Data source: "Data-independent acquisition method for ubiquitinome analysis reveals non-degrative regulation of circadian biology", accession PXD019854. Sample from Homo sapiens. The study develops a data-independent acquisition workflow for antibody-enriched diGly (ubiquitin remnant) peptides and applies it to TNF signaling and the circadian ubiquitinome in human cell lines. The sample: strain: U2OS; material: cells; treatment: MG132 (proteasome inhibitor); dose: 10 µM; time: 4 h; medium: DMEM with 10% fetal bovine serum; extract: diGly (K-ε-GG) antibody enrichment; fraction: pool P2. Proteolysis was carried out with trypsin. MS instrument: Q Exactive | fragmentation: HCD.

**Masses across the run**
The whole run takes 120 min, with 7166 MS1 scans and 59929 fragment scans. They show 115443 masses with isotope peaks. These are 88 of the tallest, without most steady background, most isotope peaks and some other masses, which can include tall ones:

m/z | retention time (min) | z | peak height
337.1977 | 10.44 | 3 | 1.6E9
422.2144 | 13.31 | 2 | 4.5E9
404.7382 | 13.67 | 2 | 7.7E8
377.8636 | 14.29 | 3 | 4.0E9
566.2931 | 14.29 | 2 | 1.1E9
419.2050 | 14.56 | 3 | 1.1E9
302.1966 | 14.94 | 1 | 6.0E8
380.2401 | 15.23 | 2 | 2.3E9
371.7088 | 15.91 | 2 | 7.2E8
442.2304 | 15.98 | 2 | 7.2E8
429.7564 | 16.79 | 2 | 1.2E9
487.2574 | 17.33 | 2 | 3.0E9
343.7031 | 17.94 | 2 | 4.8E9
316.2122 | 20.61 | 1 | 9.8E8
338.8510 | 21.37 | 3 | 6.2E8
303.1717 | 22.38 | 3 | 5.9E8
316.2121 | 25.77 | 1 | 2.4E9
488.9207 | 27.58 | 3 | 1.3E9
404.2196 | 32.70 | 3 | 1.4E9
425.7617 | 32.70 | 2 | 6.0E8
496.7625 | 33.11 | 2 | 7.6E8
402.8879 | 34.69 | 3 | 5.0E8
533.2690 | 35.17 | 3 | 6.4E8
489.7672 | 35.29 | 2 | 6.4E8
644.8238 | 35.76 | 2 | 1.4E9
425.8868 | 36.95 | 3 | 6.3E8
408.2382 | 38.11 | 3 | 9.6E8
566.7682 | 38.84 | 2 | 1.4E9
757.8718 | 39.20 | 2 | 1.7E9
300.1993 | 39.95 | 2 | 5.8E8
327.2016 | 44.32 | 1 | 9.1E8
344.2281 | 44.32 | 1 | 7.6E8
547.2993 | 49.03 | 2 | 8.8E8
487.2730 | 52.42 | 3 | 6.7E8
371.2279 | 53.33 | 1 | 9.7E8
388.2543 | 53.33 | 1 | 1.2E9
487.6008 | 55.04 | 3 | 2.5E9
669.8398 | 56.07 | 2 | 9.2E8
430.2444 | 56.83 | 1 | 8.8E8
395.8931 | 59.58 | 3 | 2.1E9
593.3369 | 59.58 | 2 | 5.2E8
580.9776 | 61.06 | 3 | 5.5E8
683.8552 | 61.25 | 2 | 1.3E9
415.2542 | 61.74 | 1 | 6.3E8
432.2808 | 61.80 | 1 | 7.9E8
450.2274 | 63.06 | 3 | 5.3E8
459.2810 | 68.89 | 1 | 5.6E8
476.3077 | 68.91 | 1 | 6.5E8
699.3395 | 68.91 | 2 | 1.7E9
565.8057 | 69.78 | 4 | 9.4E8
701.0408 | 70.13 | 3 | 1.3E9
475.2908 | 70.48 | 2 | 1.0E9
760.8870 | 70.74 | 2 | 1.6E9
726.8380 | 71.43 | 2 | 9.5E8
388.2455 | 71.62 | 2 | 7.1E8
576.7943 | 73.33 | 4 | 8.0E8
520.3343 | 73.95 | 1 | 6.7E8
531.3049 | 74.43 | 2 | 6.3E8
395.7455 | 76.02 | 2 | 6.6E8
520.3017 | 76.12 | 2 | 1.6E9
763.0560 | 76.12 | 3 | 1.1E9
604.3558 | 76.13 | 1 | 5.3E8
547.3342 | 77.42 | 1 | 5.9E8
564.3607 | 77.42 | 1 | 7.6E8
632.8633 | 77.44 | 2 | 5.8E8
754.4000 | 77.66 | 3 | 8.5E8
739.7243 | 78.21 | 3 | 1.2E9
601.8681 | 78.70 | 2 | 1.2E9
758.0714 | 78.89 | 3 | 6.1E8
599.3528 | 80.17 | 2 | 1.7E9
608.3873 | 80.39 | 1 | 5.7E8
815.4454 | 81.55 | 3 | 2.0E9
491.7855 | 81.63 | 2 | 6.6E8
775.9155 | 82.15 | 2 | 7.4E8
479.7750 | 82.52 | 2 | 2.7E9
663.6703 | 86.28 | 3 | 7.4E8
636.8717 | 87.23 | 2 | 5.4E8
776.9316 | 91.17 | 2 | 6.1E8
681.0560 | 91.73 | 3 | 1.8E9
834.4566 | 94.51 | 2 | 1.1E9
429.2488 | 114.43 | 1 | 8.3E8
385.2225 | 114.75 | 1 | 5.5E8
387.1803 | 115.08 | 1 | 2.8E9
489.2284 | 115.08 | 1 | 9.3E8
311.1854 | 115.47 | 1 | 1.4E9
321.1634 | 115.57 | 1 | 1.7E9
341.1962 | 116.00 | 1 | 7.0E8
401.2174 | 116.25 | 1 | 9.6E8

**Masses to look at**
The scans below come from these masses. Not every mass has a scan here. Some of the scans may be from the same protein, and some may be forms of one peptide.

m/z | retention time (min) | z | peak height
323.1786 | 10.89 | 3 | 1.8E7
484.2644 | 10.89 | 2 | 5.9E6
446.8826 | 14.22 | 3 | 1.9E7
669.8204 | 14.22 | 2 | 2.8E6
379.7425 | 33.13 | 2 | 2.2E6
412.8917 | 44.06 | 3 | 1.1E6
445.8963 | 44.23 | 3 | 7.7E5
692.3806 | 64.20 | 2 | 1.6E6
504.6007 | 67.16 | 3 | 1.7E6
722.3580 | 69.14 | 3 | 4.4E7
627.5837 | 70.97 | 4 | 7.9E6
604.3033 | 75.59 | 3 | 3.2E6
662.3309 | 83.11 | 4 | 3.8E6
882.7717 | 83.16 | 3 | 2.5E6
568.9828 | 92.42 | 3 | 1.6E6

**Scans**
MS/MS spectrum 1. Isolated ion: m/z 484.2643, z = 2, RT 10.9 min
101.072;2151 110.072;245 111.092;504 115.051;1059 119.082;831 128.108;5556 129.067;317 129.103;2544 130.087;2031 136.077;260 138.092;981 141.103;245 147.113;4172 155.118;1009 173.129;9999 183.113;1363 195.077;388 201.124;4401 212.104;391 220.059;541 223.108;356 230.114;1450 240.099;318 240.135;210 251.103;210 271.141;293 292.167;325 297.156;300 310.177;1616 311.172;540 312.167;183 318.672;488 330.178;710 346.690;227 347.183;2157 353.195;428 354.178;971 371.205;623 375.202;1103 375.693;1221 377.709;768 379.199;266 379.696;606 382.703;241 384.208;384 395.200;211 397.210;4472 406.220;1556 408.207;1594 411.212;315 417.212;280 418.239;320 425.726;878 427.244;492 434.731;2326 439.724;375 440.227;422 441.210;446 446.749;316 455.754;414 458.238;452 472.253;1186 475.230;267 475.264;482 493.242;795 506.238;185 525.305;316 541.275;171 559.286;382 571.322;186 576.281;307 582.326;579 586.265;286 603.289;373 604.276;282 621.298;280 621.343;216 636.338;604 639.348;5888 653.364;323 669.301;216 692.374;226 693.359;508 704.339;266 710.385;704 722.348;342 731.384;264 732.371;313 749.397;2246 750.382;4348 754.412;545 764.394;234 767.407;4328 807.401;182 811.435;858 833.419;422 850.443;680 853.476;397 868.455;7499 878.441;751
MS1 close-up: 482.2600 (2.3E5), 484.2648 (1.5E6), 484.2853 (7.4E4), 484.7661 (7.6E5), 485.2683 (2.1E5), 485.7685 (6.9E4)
Explained peaks:
173.129  a2
868.455  y6
639.348  y4
397.210  y3
201.124  b2
750.382  y5-17
767.407  y5
147.113  y1
129.103  y1-18
434.731  y6^2
749.397  y5-18
101.072  Q immonium
130.087  y1-17
310.177  y2
230.114  internal-TQ
183.113  b2-18
375.693  y5-17^2
472.253  internal-TQK[+114.0429]
375.202  y5-18^2
425.726  y6-18^2
493.242  internal-K[+114.0429]SY
330.178  internal-K[+114.0429]S
850.443  y6-18
371.205  internal-QK[+114.0429]
311.172  b3-18
475.264  precursor-18^2
458.238  internal-QK[+114.0429]S
440.227  internal-QK[+114.0429]S-18
212.104  internal-TQ-18
384.208  y5^2
559.286  internal-TQK[+114.0429]S
223.108  internal-SY-28
292.167  y2-18
411.212  b6^2
621.298  internal-QK[+114.0429]SY
475.230  internal-K[+114.0429]SY-18
379.199  y3-18
136.077  Y immonium
621.343  y4-18
251.103  internal-SY
571.322  b4
312.167  internal-K[+114.0429]S-18
Peptide call: VTQK[+114.0429]SYK, 0.99
Protein: Keratin, type II cytoskeletal 8 (KRT8, P05787) (or a close relative)

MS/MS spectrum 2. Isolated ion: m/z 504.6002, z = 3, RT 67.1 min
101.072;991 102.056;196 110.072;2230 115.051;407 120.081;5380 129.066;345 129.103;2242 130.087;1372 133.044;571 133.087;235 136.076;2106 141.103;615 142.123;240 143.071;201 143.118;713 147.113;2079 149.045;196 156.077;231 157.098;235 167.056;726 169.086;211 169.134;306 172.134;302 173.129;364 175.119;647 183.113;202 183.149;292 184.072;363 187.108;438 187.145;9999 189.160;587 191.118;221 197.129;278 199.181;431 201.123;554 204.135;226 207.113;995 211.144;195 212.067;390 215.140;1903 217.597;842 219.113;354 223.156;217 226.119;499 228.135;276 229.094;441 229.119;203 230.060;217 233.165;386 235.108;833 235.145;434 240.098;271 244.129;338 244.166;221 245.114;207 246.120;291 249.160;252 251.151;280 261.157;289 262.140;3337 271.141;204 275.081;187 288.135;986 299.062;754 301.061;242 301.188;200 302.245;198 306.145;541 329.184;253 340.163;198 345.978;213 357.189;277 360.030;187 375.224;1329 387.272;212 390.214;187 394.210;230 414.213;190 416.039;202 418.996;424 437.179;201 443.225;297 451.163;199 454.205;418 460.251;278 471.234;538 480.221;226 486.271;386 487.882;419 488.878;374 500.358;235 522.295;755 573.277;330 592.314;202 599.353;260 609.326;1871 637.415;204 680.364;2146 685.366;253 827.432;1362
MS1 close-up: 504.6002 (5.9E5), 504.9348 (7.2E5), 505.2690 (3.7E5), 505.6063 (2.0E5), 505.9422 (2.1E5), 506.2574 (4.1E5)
Explained peaks:
187.145  a2
120.081  F immonium
262.140  y2
129.103  y1-18
680.364  y6
147.113  y1
215.140  b2
609.326  y5
130.087  y1-17
827.432  y7
375.224  y3
207.113  internal-SF-28
288.135  internal-FAS-18
235.108  internal-SF
522.295  y4
201.123  internal-ID-28
306.145  internal-FAS
471.234  internal-NNK[+114.0429]
229.094  internal-NN
219.113  internal-FA
244.129  y2-18
443.225  b4
197.129  b2-18
357.189  internal-NK[+114.0429]
228.135  internal-LN
329.184  b3
685.366  b5
191.118  internal-FA-28
245.114  y2-17
229.119  internal-ID
592.314  y9^2
301.188  a3
390.214  internal-K[+114.0429]F
Peptide call: TLNNK[+114.0429]FASFIDK, 0.99
Protein: Keratin, type II cytoskeletal 8 (KRT8, P05787) (or a close relative)

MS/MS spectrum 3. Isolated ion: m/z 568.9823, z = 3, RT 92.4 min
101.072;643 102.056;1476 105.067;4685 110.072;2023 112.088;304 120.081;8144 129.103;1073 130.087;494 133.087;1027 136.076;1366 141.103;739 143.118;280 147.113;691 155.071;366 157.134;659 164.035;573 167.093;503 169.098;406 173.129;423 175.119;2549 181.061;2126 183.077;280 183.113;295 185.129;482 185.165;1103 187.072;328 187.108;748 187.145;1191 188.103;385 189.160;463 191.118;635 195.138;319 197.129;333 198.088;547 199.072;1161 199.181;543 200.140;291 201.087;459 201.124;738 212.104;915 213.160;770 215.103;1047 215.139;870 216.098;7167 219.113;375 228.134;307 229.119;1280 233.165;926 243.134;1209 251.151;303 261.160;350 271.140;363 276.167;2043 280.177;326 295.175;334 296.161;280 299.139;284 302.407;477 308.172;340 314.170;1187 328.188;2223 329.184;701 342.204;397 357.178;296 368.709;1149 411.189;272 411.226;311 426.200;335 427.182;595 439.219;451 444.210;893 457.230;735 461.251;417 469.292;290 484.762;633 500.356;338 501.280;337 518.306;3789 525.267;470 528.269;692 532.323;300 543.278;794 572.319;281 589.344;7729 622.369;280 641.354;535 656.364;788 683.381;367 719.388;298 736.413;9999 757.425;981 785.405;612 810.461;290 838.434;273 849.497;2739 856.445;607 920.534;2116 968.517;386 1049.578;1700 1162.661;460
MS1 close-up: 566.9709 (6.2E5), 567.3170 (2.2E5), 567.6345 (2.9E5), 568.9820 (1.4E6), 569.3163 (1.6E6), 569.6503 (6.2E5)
Explained peaks:
736.413  y5
120.081  F immonium
589.344  y4
216.098  b2
518.306  y3
849.497  y6
175.119  y1
328.188  internal-LDV
920.534  y7
276.167  y2
1049.578  y8
102.056  E immonium
229.119  internal-LD
243.134  internal-LE
314.170  internal-LEA
199.072  b2-17
368.709  y5^2
185.165  internal-VL-28
215.103  internal-DV
233.165  internal-LF-28
444.210  b4
215.139  internal-LE-28
543.278  b5
656.364  b6
213.160  internal-VL
187.108  internal-DV-28
201.124  internal-LD-28
457.230  internal-DVLE
329.184  b3
157.134  internal-AL-28
101.072  Q immonium
191.118  internal-FA-28
785.405  b7
856.445  b8
427.182  b4-17
198.088  b2-18
185.129  internal-AL
525.267  b5-18
1162.661  y9
201.087  internal-EA
461.251  internal-FAK[+114.0429]
342.204  internal-VLE
188.103  a2
219.113  internal-FA
261.160  internal-LF
501.280  y3-17
426.200  b4-18
295.175  y4^2
112.088  R-17 immonium
719.388  y5-17
357.178  internal-QLD
572.319  y4-17
296.161  internal-LEA-18
622.369  y10-18^2
183.077  internal-EA-18
838.434  b8-18
Peptide call: SQLDVLEALFAK[+114.0429]TR, 0.99
Protein: Homeobox protein OTX1 (OTX1, P32242)

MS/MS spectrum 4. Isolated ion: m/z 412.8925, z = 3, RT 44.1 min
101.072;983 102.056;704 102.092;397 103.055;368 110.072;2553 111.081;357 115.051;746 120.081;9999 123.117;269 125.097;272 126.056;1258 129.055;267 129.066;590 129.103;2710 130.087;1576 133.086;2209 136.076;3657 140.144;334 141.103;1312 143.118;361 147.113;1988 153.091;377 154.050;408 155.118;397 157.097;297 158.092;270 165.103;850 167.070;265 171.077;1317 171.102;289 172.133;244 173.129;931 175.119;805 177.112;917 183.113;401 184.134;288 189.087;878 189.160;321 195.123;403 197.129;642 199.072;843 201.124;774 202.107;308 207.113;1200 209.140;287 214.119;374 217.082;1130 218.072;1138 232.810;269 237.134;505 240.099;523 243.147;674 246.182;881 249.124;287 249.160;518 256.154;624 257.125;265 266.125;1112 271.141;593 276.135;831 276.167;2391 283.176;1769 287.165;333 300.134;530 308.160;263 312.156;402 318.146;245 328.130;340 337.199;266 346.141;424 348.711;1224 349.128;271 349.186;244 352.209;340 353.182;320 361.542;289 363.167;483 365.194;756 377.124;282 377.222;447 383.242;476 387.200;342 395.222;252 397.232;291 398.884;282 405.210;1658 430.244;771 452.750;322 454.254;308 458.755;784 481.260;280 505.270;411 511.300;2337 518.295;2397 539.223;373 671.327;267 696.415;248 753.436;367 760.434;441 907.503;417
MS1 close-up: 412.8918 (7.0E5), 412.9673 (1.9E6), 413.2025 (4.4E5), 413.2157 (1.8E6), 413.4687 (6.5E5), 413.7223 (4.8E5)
Explained peaks:
120.081  F immonium
518.295  y4
276.167  y2
405.210  y3
173.129  a2
175.119  y1
201.124  b2
102.056  E immonium
760.434  y5
907.503  y6
312.156  b3-18
183.113  b2-18
387.200  y3-18
454.254  y6^2
158.092  y1-17
Peptide call: LSEFK[+114.0429]LETR, 0.99
Protein: 3'-5' exoribonuclease 1 (ERI1, Q8IV48)

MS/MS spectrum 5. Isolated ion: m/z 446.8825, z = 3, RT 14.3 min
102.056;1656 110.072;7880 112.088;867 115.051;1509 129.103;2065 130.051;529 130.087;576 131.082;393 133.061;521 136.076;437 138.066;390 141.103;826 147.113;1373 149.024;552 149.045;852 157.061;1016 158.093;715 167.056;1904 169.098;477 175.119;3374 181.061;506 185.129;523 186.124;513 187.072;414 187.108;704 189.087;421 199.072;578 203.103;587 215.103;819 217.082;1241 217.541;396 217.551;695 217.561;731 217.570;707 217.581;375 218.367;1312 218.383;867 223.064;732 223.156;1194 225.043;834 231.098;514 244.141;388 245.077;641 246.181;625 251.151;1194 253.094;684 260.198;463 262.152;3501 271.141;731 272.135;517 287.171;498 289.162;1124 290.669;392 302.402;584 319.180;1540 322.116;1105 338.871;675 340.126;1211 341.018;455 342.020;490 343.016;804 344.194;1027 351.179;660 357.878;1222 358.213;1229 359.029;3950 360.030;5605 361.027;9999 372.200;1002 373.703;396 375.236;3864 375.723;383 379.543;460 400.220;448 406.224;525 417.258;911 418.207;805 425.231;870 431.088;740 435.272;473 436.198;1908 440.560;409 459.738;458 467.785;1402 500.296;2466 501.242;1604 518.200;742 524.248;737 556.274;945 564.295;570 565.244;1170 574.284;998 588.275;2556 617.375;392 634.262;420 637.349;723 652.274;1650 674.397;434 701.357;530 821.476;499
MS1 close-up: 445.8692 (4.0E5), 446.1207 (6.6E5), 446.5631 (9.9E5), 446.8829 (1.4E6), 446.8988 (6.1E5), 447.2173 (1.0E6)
Explained peaks:
175.119  y1
588.275  y5-64
436.198  y3
102.056  E immonium
652.274  y5
501.242  y4-64
565.244  y4
289.162  y2
344.194  b2
372.200  y3-64
574.284  b4
556.274  b4-18
112.088  R-17 immonium
158.093  y1-17
701.357  y6-64
272.135  y2-17
634.262  y5-18
Peptide call: TK[+114.0429]TEISEM[+15.9949]NR, 0.90
Protein: Keratin, type II cytoskeletal 8 (KRT8, P05787) (or a close relative)

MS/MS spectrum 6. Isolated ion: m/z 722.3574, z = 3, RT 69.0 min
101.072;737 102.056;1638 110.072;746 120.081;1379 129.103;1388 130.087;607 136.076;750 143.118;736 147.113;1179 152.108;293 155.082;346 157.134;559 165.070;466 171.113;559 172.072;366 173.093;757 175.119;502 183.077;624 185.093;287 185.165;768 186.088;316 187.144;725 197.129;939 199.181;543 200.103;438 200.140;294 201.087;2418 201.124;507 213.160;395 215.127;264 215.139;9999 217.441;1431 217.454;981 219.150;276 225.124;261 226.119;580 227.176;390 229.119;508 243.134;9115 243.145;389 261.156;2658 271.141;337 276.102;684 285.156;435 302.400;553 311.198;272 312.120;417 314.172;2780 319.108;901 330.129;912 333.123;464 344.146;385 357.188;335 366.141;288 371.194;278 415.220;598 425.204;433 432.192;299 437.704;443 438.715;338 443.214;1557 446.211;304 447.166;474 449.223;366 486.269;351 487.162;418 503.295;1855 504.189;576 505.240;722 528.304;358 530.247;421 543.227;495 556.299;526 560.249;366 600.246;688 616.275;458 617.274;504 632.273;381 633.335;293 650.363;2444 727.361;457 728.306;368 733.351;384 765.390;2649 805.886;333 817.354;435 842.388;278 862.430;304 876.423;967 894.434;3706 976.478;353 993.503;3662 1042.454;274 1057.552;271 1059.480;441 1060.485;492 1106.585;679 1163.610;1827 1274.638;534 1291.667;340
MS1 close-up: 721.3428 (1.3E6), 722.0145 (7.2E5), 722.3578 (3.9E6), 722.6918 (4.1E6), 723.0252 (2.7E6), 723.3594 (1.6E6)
Explained peaks:
215.139  a2
243.134  b2
894.434  y6
993.503  y7
314.172  b3
261.156  y2
765.390  y5
650.363  y4
201.087  internal-EA
503.295  y3
1163.610  y9
102.056  E immonium
443.214  b4
129.103  y1-18
120.081  F immonium
147.113  y1
876.423  y6-18
330.129  internal-EAE
319.108  internal-GNM[+15.9949]
185.165  internal-LV-28
173.093  internal-EA-28
101.072  Q immonium
143.118  internal-LG-28
505.240  internal-DFK[+114.0429]
276.102  internal-M[+15.9949]Q
1106.585  y8
183.077  internal-EA-18
130.087  y1-17
415.220  a4
171.113  internal-LG
1274.638  y10-17
556.299  b5
229.119  internal-VE
201.124  internal-VE-28
1060.485  b10+i
447.166  internal-GNM[+15.9949]Q
333.123  internal-M[+15.9949]QG
727.361  b7
1059.480  b10
285.156  internal-LGN
425.204  b4-18
312.120  internal-EAE-18
213.160  internal-LV
243.145  y2-18
344.146  internal-VED
172.072  internal-GN
528.304  a5
976.478  y7-17
486.269  y3-17
1291.667  y10
438.715  y6-18^2
357.188  internal-K[+114.0429]N
186.088  internal-QG
446.211  internal-M[+15.9949]QGL
432.192  internal-LGNM[+15.9949]
633.335  y4-17
371.194  internal-AELG
1042.454  b10-17
225.124  b2-18
Peptide call: LEAELGNM[+15.9949]QGLVEDFK[+114.0429]NK, 0.99
Protein: Keratin, type II cytoskeletal 8 (KRT8, P05787) (or a close relative)

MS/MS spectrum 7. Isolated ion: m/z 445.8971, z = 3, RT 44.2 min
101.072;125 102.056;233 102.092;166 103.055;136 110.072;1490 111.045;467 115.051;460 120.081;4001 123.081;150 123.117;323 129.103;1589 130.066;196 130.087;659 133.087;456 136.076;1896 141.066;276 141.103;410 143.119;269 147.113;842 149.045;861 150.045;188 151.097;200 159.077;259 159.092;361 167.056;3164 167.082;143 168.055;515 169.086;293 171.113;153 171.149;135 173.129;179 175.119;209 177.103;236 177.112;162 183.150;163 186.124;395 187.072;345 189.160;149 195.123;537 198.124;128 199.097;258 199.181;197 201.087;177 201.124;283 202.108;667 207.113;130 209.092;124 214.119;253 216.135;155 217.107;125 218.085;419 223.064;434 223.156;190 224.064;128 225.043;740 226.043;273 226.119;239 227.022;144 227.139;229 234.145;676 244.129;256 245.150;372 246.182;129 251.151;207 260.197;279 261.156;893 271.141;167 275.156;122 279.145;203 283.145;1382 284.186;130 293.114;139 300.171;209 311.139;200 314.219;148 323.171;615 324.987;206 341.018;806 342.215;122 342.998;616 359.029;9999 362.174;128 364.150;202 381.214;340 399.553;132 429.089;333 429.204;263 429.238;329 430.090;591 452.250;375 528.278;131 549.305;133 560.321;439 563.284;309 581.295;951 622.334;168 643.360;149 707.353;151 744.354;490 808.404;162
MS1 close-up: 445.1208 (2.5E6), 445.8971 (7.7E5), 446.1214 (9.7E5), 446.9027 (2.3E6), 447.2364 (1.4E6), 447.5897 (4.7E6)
Explained peaks:
129.103  y1-18
261.156  y2
147.113  y1
130.087  y1-17
560.321  y4
159.092  W immonium
187.072  b2
159.077  a2
244.129  y2-17
808.404  y6
707.353  y5
643.360  y5-64
528.278  b4
Peptide call: ADK[+114.0429]VTM[+15.9949]LWNK, 0.90
Protein: Eukaryotic translation initiation factor 2A (EIF2A, Q9BY44)

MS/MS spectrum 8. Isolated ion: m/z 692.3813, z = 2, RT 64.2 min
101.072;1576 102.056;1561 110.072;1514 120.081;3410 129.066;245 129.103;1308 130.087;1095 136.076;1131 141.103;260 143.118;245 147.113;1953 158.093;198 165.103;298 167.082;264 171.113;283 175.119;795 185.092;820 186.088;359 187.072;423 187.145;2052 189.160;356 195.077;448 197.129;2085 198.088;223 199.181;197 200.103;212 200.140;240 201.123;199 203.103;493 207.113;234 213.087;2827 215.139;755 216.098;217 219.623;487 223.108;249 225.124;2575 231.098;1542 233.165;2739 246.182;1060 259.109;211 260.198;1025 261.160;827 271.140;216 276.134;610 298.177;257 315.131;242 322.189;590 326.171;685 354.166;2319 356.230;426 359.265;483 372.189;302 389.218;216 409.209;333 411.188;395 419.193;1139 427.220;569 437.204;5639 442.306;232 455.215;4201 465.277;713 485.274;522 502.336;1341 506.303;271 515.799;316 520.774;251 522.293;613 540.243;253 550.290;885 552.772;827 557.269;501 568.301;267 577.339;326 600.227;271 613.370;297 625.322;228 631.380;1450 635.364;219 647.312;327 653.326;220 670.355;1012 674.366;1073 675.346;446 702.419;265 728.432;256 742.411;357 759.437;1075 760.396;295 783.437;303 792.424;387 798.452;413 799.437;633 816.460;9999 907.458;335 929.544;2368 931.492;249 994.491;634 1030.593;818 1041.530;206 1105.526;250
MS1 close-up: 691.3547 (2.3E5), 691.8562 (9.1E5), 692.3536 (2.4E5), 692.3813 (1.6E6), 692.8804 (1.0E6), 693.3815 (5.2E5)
Explained peaks:
816.460  y6
437.204  b4-18
455.215  b4
213.087  internal-ET-18
225.124  b2
929.544  y7
354.166  b3
197.129  a2
187.145  internal-TL-28
147.113  y1
101.072  Q immonium
102.056  E immonium
231.098  internal-ET
631.380  y4
502.336  y3
129.103  y1-18
130.087  y1-17
759.437  y5
260.198  y2
550.290  b5-18
1030.593  y8
215.139  internal-TL
465.277  y7^2
326.171  a3
799.437  y6-17
427.220  a4
485.274  internal-EK[+114.0429]L
557.269  internal-GQEK[+114.0429]
203.103  internal-ET-28
356.230  internal-K[+114.0429]L
798.452  y6-18
186.088  internal-GQ
742.411  y5-17
515.799  y8^2
372.189  internal-EK[+114.0429]
613.370  y4-18
171.113  internal-LG
568.301  b5
143.118  internal-LG-28
315.131  internal-GQE
207.113  b2-18
625.322  b6
158.093  internal-GQ-28
Peptide call: [-17.0265]-QLETLGQEK[+114.0429]LK, 0.99
Protein: Keratin, type II cytoskeletal 8 (KRT8, P05787) (or a close relative)

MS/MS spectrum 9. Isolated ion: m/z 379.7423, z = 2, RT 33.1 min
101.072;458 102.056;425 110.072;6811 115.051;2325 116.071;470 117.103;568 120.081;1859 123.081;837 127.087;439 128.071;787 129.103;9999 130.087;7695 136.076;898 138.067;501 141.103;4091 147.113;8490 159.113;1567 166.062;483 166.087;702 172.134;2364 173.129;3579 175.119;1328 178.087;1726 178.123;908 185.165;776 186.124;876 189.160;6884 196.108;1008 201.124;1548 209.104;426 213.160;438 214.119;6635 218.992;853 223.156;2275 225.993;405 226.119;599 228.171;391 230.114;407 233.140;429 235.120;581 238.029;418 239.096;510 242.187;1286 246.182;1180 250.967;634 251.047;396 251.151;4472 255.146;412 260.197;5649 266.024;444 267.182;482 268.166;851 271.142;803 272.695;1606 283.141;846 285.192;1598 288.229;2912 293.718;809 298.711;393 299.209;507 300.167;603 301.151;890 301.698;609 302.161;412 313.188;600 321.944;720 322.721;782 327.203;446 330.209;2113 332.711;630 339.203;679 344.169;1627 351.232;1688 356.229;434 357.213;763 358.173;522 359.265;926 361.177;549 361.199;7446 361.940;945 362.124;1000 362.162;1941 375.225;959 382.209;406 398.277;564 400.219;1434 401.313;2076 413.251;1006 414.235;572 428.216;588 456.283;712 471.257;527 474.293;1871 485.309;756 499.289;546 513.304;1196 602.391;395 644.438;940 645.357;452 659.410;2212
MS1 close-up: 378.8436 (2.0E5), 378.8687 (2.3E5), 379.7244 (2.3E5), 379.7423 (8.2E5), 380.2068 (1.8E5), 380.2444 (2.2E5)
Explained peaks:
129.103  a2
147.113  y1
130.087  y1-17
260.197  y2
474.293  y4
351.232  y6^2
285.192  b3
400.219  b4
242.187  y2-18
359.265  y3
268.166  b3-17
456.283  y4-18
301.698  y5^2
499.289  b5
267.182  b3-18
382.209  b4-18
602.391  y5
Peptide call: GVKDVLK, 0.99
Protein: 3'-5' exoribonuclease 1 (ERI1, Q8IV48)

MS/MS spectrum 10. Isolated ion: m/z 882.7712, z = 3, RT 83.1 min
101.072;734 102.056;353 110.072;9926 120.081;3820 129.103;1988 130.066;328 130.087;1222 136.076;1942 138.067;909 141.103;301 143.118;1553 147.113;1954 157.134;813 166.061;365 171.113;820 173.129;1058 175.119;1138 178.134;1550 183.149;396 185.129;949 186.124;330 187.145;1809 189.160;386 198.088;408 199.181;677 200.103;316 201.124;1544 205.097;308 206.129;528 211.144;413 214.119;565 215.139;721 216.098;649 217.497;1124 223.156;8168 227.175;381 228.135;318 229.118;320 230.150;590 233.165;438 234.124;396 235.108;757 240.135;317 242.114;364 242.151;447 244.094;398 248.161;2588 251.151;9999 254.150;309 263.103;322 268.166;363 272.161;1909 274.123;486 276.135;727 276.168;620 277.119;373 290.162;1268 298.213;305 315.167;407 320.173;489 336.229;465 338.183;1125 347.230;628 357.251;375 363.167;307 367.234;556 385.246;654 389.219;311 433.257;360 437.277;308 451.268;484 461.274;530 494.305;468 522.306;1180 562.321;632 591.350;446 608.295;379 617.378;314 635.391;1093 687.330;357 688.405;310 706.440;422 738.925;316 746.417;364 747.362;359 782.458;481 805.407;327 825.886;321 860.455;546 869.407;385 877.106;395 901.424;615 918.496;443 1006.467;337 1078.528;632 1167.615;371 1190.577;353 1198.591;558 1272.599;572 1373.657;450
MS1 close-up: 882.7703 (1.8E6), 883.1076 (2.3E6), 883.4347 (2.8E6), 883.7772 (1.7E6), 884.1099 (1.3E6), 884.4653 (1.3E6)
Explained peaks:
251.151  b2
110.072  H immonium
223.156  a2
120.081  F immonium
248.161  y2
129.103  y1-18
147.113  y1
272.161  internal-SLA
201.124  internal-LS
130.087  y1-17
522.306  b5
338.183  b3
635.391  b6
173.129  internal-LS-28
185.129  internal-LA
157.134  internal-LA-28
235.108  internal-SF
101.072  Q immonium
276.135  internal-FQ
385.246  internal-LSLA
216.098  internal-QS
562.321  y5
1078.528  y9
347.230  y3
230.150  y2-18
1272.599  y11
214.119  internal-NV
1198.591  y21^2
461.274  y4
320.173  b3-18
274.123  internal-C[+57.0215]L
451.268  b4
782.458  b7
1373.657  y12
918.496  y8
198.088  internal-QS-18
315.167  internal-TNV
244.094  internal-NE
877.106  precursor-17^3
608.295  y10^2
277.119  internal-FE
433.257  b4-18
687.330  y12^2
102.056  E immonium
1006.467  y17^2
186.124  internal-NV-28
805.407  y7
228.135  internal-LN
617.378  b6-18
389.219  internal-LFQ
254.150  internal-SLA-18
363.167  internal-FQS
298.213  internal-LAL
Peptide call: HLSLALFQSFETGHC[+57.0215]LNETNVTK, 0.99
Protein: Diacylglycerol kinase alpha (DGKA, P23743)

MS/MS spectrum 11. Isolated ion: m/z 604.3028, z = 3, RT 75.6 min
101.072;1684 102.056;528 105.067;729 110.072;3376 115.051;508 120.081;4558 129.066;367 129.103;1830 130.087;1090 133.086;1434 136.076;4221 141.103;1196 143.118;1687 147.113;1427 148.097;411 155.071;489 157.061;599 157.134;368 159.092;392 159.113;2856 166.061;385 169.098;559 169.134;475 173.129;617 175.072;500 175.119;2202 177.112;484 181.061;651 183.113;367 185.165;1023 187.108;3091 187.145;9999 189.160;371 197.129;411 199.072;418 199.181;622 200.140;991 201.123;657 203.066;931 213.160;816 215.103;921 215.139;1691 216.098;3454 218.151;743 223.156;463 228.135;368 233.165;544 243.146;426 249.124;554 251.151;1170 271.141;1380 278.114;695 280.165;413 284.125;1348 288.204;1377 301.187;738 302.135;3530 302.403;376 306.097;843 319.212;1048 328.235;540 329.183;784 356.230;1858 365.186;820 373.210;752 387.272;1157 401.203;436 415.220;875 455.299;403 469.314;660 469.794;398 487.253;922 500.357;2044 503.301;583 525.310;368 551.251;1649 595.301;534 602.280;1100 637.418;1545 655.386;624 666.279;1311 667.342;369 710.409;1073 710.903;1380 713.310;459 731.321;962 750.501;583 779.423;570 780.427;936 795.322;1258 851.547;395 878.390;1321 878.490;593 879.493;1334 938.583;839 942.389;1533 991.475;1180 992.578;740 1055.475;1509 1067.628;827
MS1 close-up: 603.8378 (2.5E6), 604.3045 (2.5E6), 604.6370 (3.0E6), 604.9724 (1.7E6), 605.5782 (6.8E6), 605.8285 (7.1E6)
Explained peaks:
120.081  F immonium
302.135  b3
187.108  b2
159.113  a2
129.103  y1-18
551.251  y5
942.389  y8
1055.475  y9
147.113  y1
284.125  b3-18
878.390  y8-64
666.279  y6
795.322  y7
991.475  y9-64
602.280  y6-64
130.087  y1-17
200.140  y2-18
731.321  y7-64
487.253  y5-64
415.220  internal-SDVL
365.186  y3
373.210  a4
218.151  y2
301.187  y3-64
469.314  internal-LK[+114.0429]L
201.123  y2-17
503.301  internal-K[+114.0429]LF
169.098  b2-18
102.056  E immonium
401.203  b4
455.299  internal-VLK[+114.0429]
Peptide call: VSDVLK[+114.0429]LFEDGEM[+15.9949]AK, 0.99
Protein: Diacylglycerol kinase alpha (DGKA, P23743)

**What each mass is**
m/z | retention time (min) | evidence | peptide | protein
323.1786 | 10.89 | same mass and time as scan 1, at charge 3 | VTQK[+114.0429]SYK | KRT8 (or a close relative)
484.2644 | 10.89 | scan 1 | VTQK[+114.0429]SYK | KRT8 (or a close relative)
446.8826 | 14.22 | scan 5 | TK[+114.0429]TEISEM[+15.9949]NR | KRT8 (or a close relative)
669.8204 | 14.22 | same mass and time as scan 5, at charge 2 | TK[+114.0429]TEISEM[+15.9949]NR | KRT8 (or a close relative)
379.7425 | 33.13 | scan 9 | GVKDVLK | ERI1
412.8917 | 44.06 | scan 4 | LSEFK[+114.0429]LETR | ERI1
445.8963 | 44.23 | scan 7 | ADK[+114.0429]VTM[+15.9949]LWNK | EIF2A
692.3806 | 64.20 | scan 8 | [-17.0265]-QLETLGQEK[+114.0429]LK | KRT8 (or a close relative)
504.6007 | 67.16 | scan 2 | TLNNK[+114.0429]FASFIDK | KRT8 (or a close relative)
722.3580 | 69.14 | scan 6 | LEAELGNM[+15.9949]QGLVEDFK[+114.0429]NK | KRT8 (or a close relative)
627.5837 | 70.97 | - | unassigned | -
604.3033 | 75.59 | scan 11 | VSDVLK[+114.0429]LFEDGEM[+15.9949]AK | DGKA
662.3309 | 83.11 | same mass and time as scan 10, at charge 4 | HLSLALFQSFETGHC[+57.0215]LNETNVTK | DGKA
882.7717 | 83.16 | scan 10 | HLSLALFQSFETGHC[+57.0215]LNETNVTK | DGKA
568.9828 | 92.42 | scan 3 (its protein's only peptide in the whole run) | SQLDVLEALFAK[+114.0429]TR | OTX1 (rests on one peptide)

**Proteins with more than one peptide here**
- Scans 1, 2, 5, 6 and 8: 5 peptides of Keratin, type II cytoskeletal 8 (KRT8, P05787). These scans cover residues 5-11, 97-108, 150-178 and 303-312 of its 483 residues. 1 of the peptides could also come from a close relative.
- Scans 4 and 9: 2 peptides of 3'-5' exoribonuclease 1 (ERI1, Q8IV48). These scans cover residues 88-103 of its 349 residues.
- Scans 10 and 11: 2 peptides of Diacylglycerol kinase alpha (DGKA, P23743). These scans cover residues 27-41 and 69-91 of its 735 residues.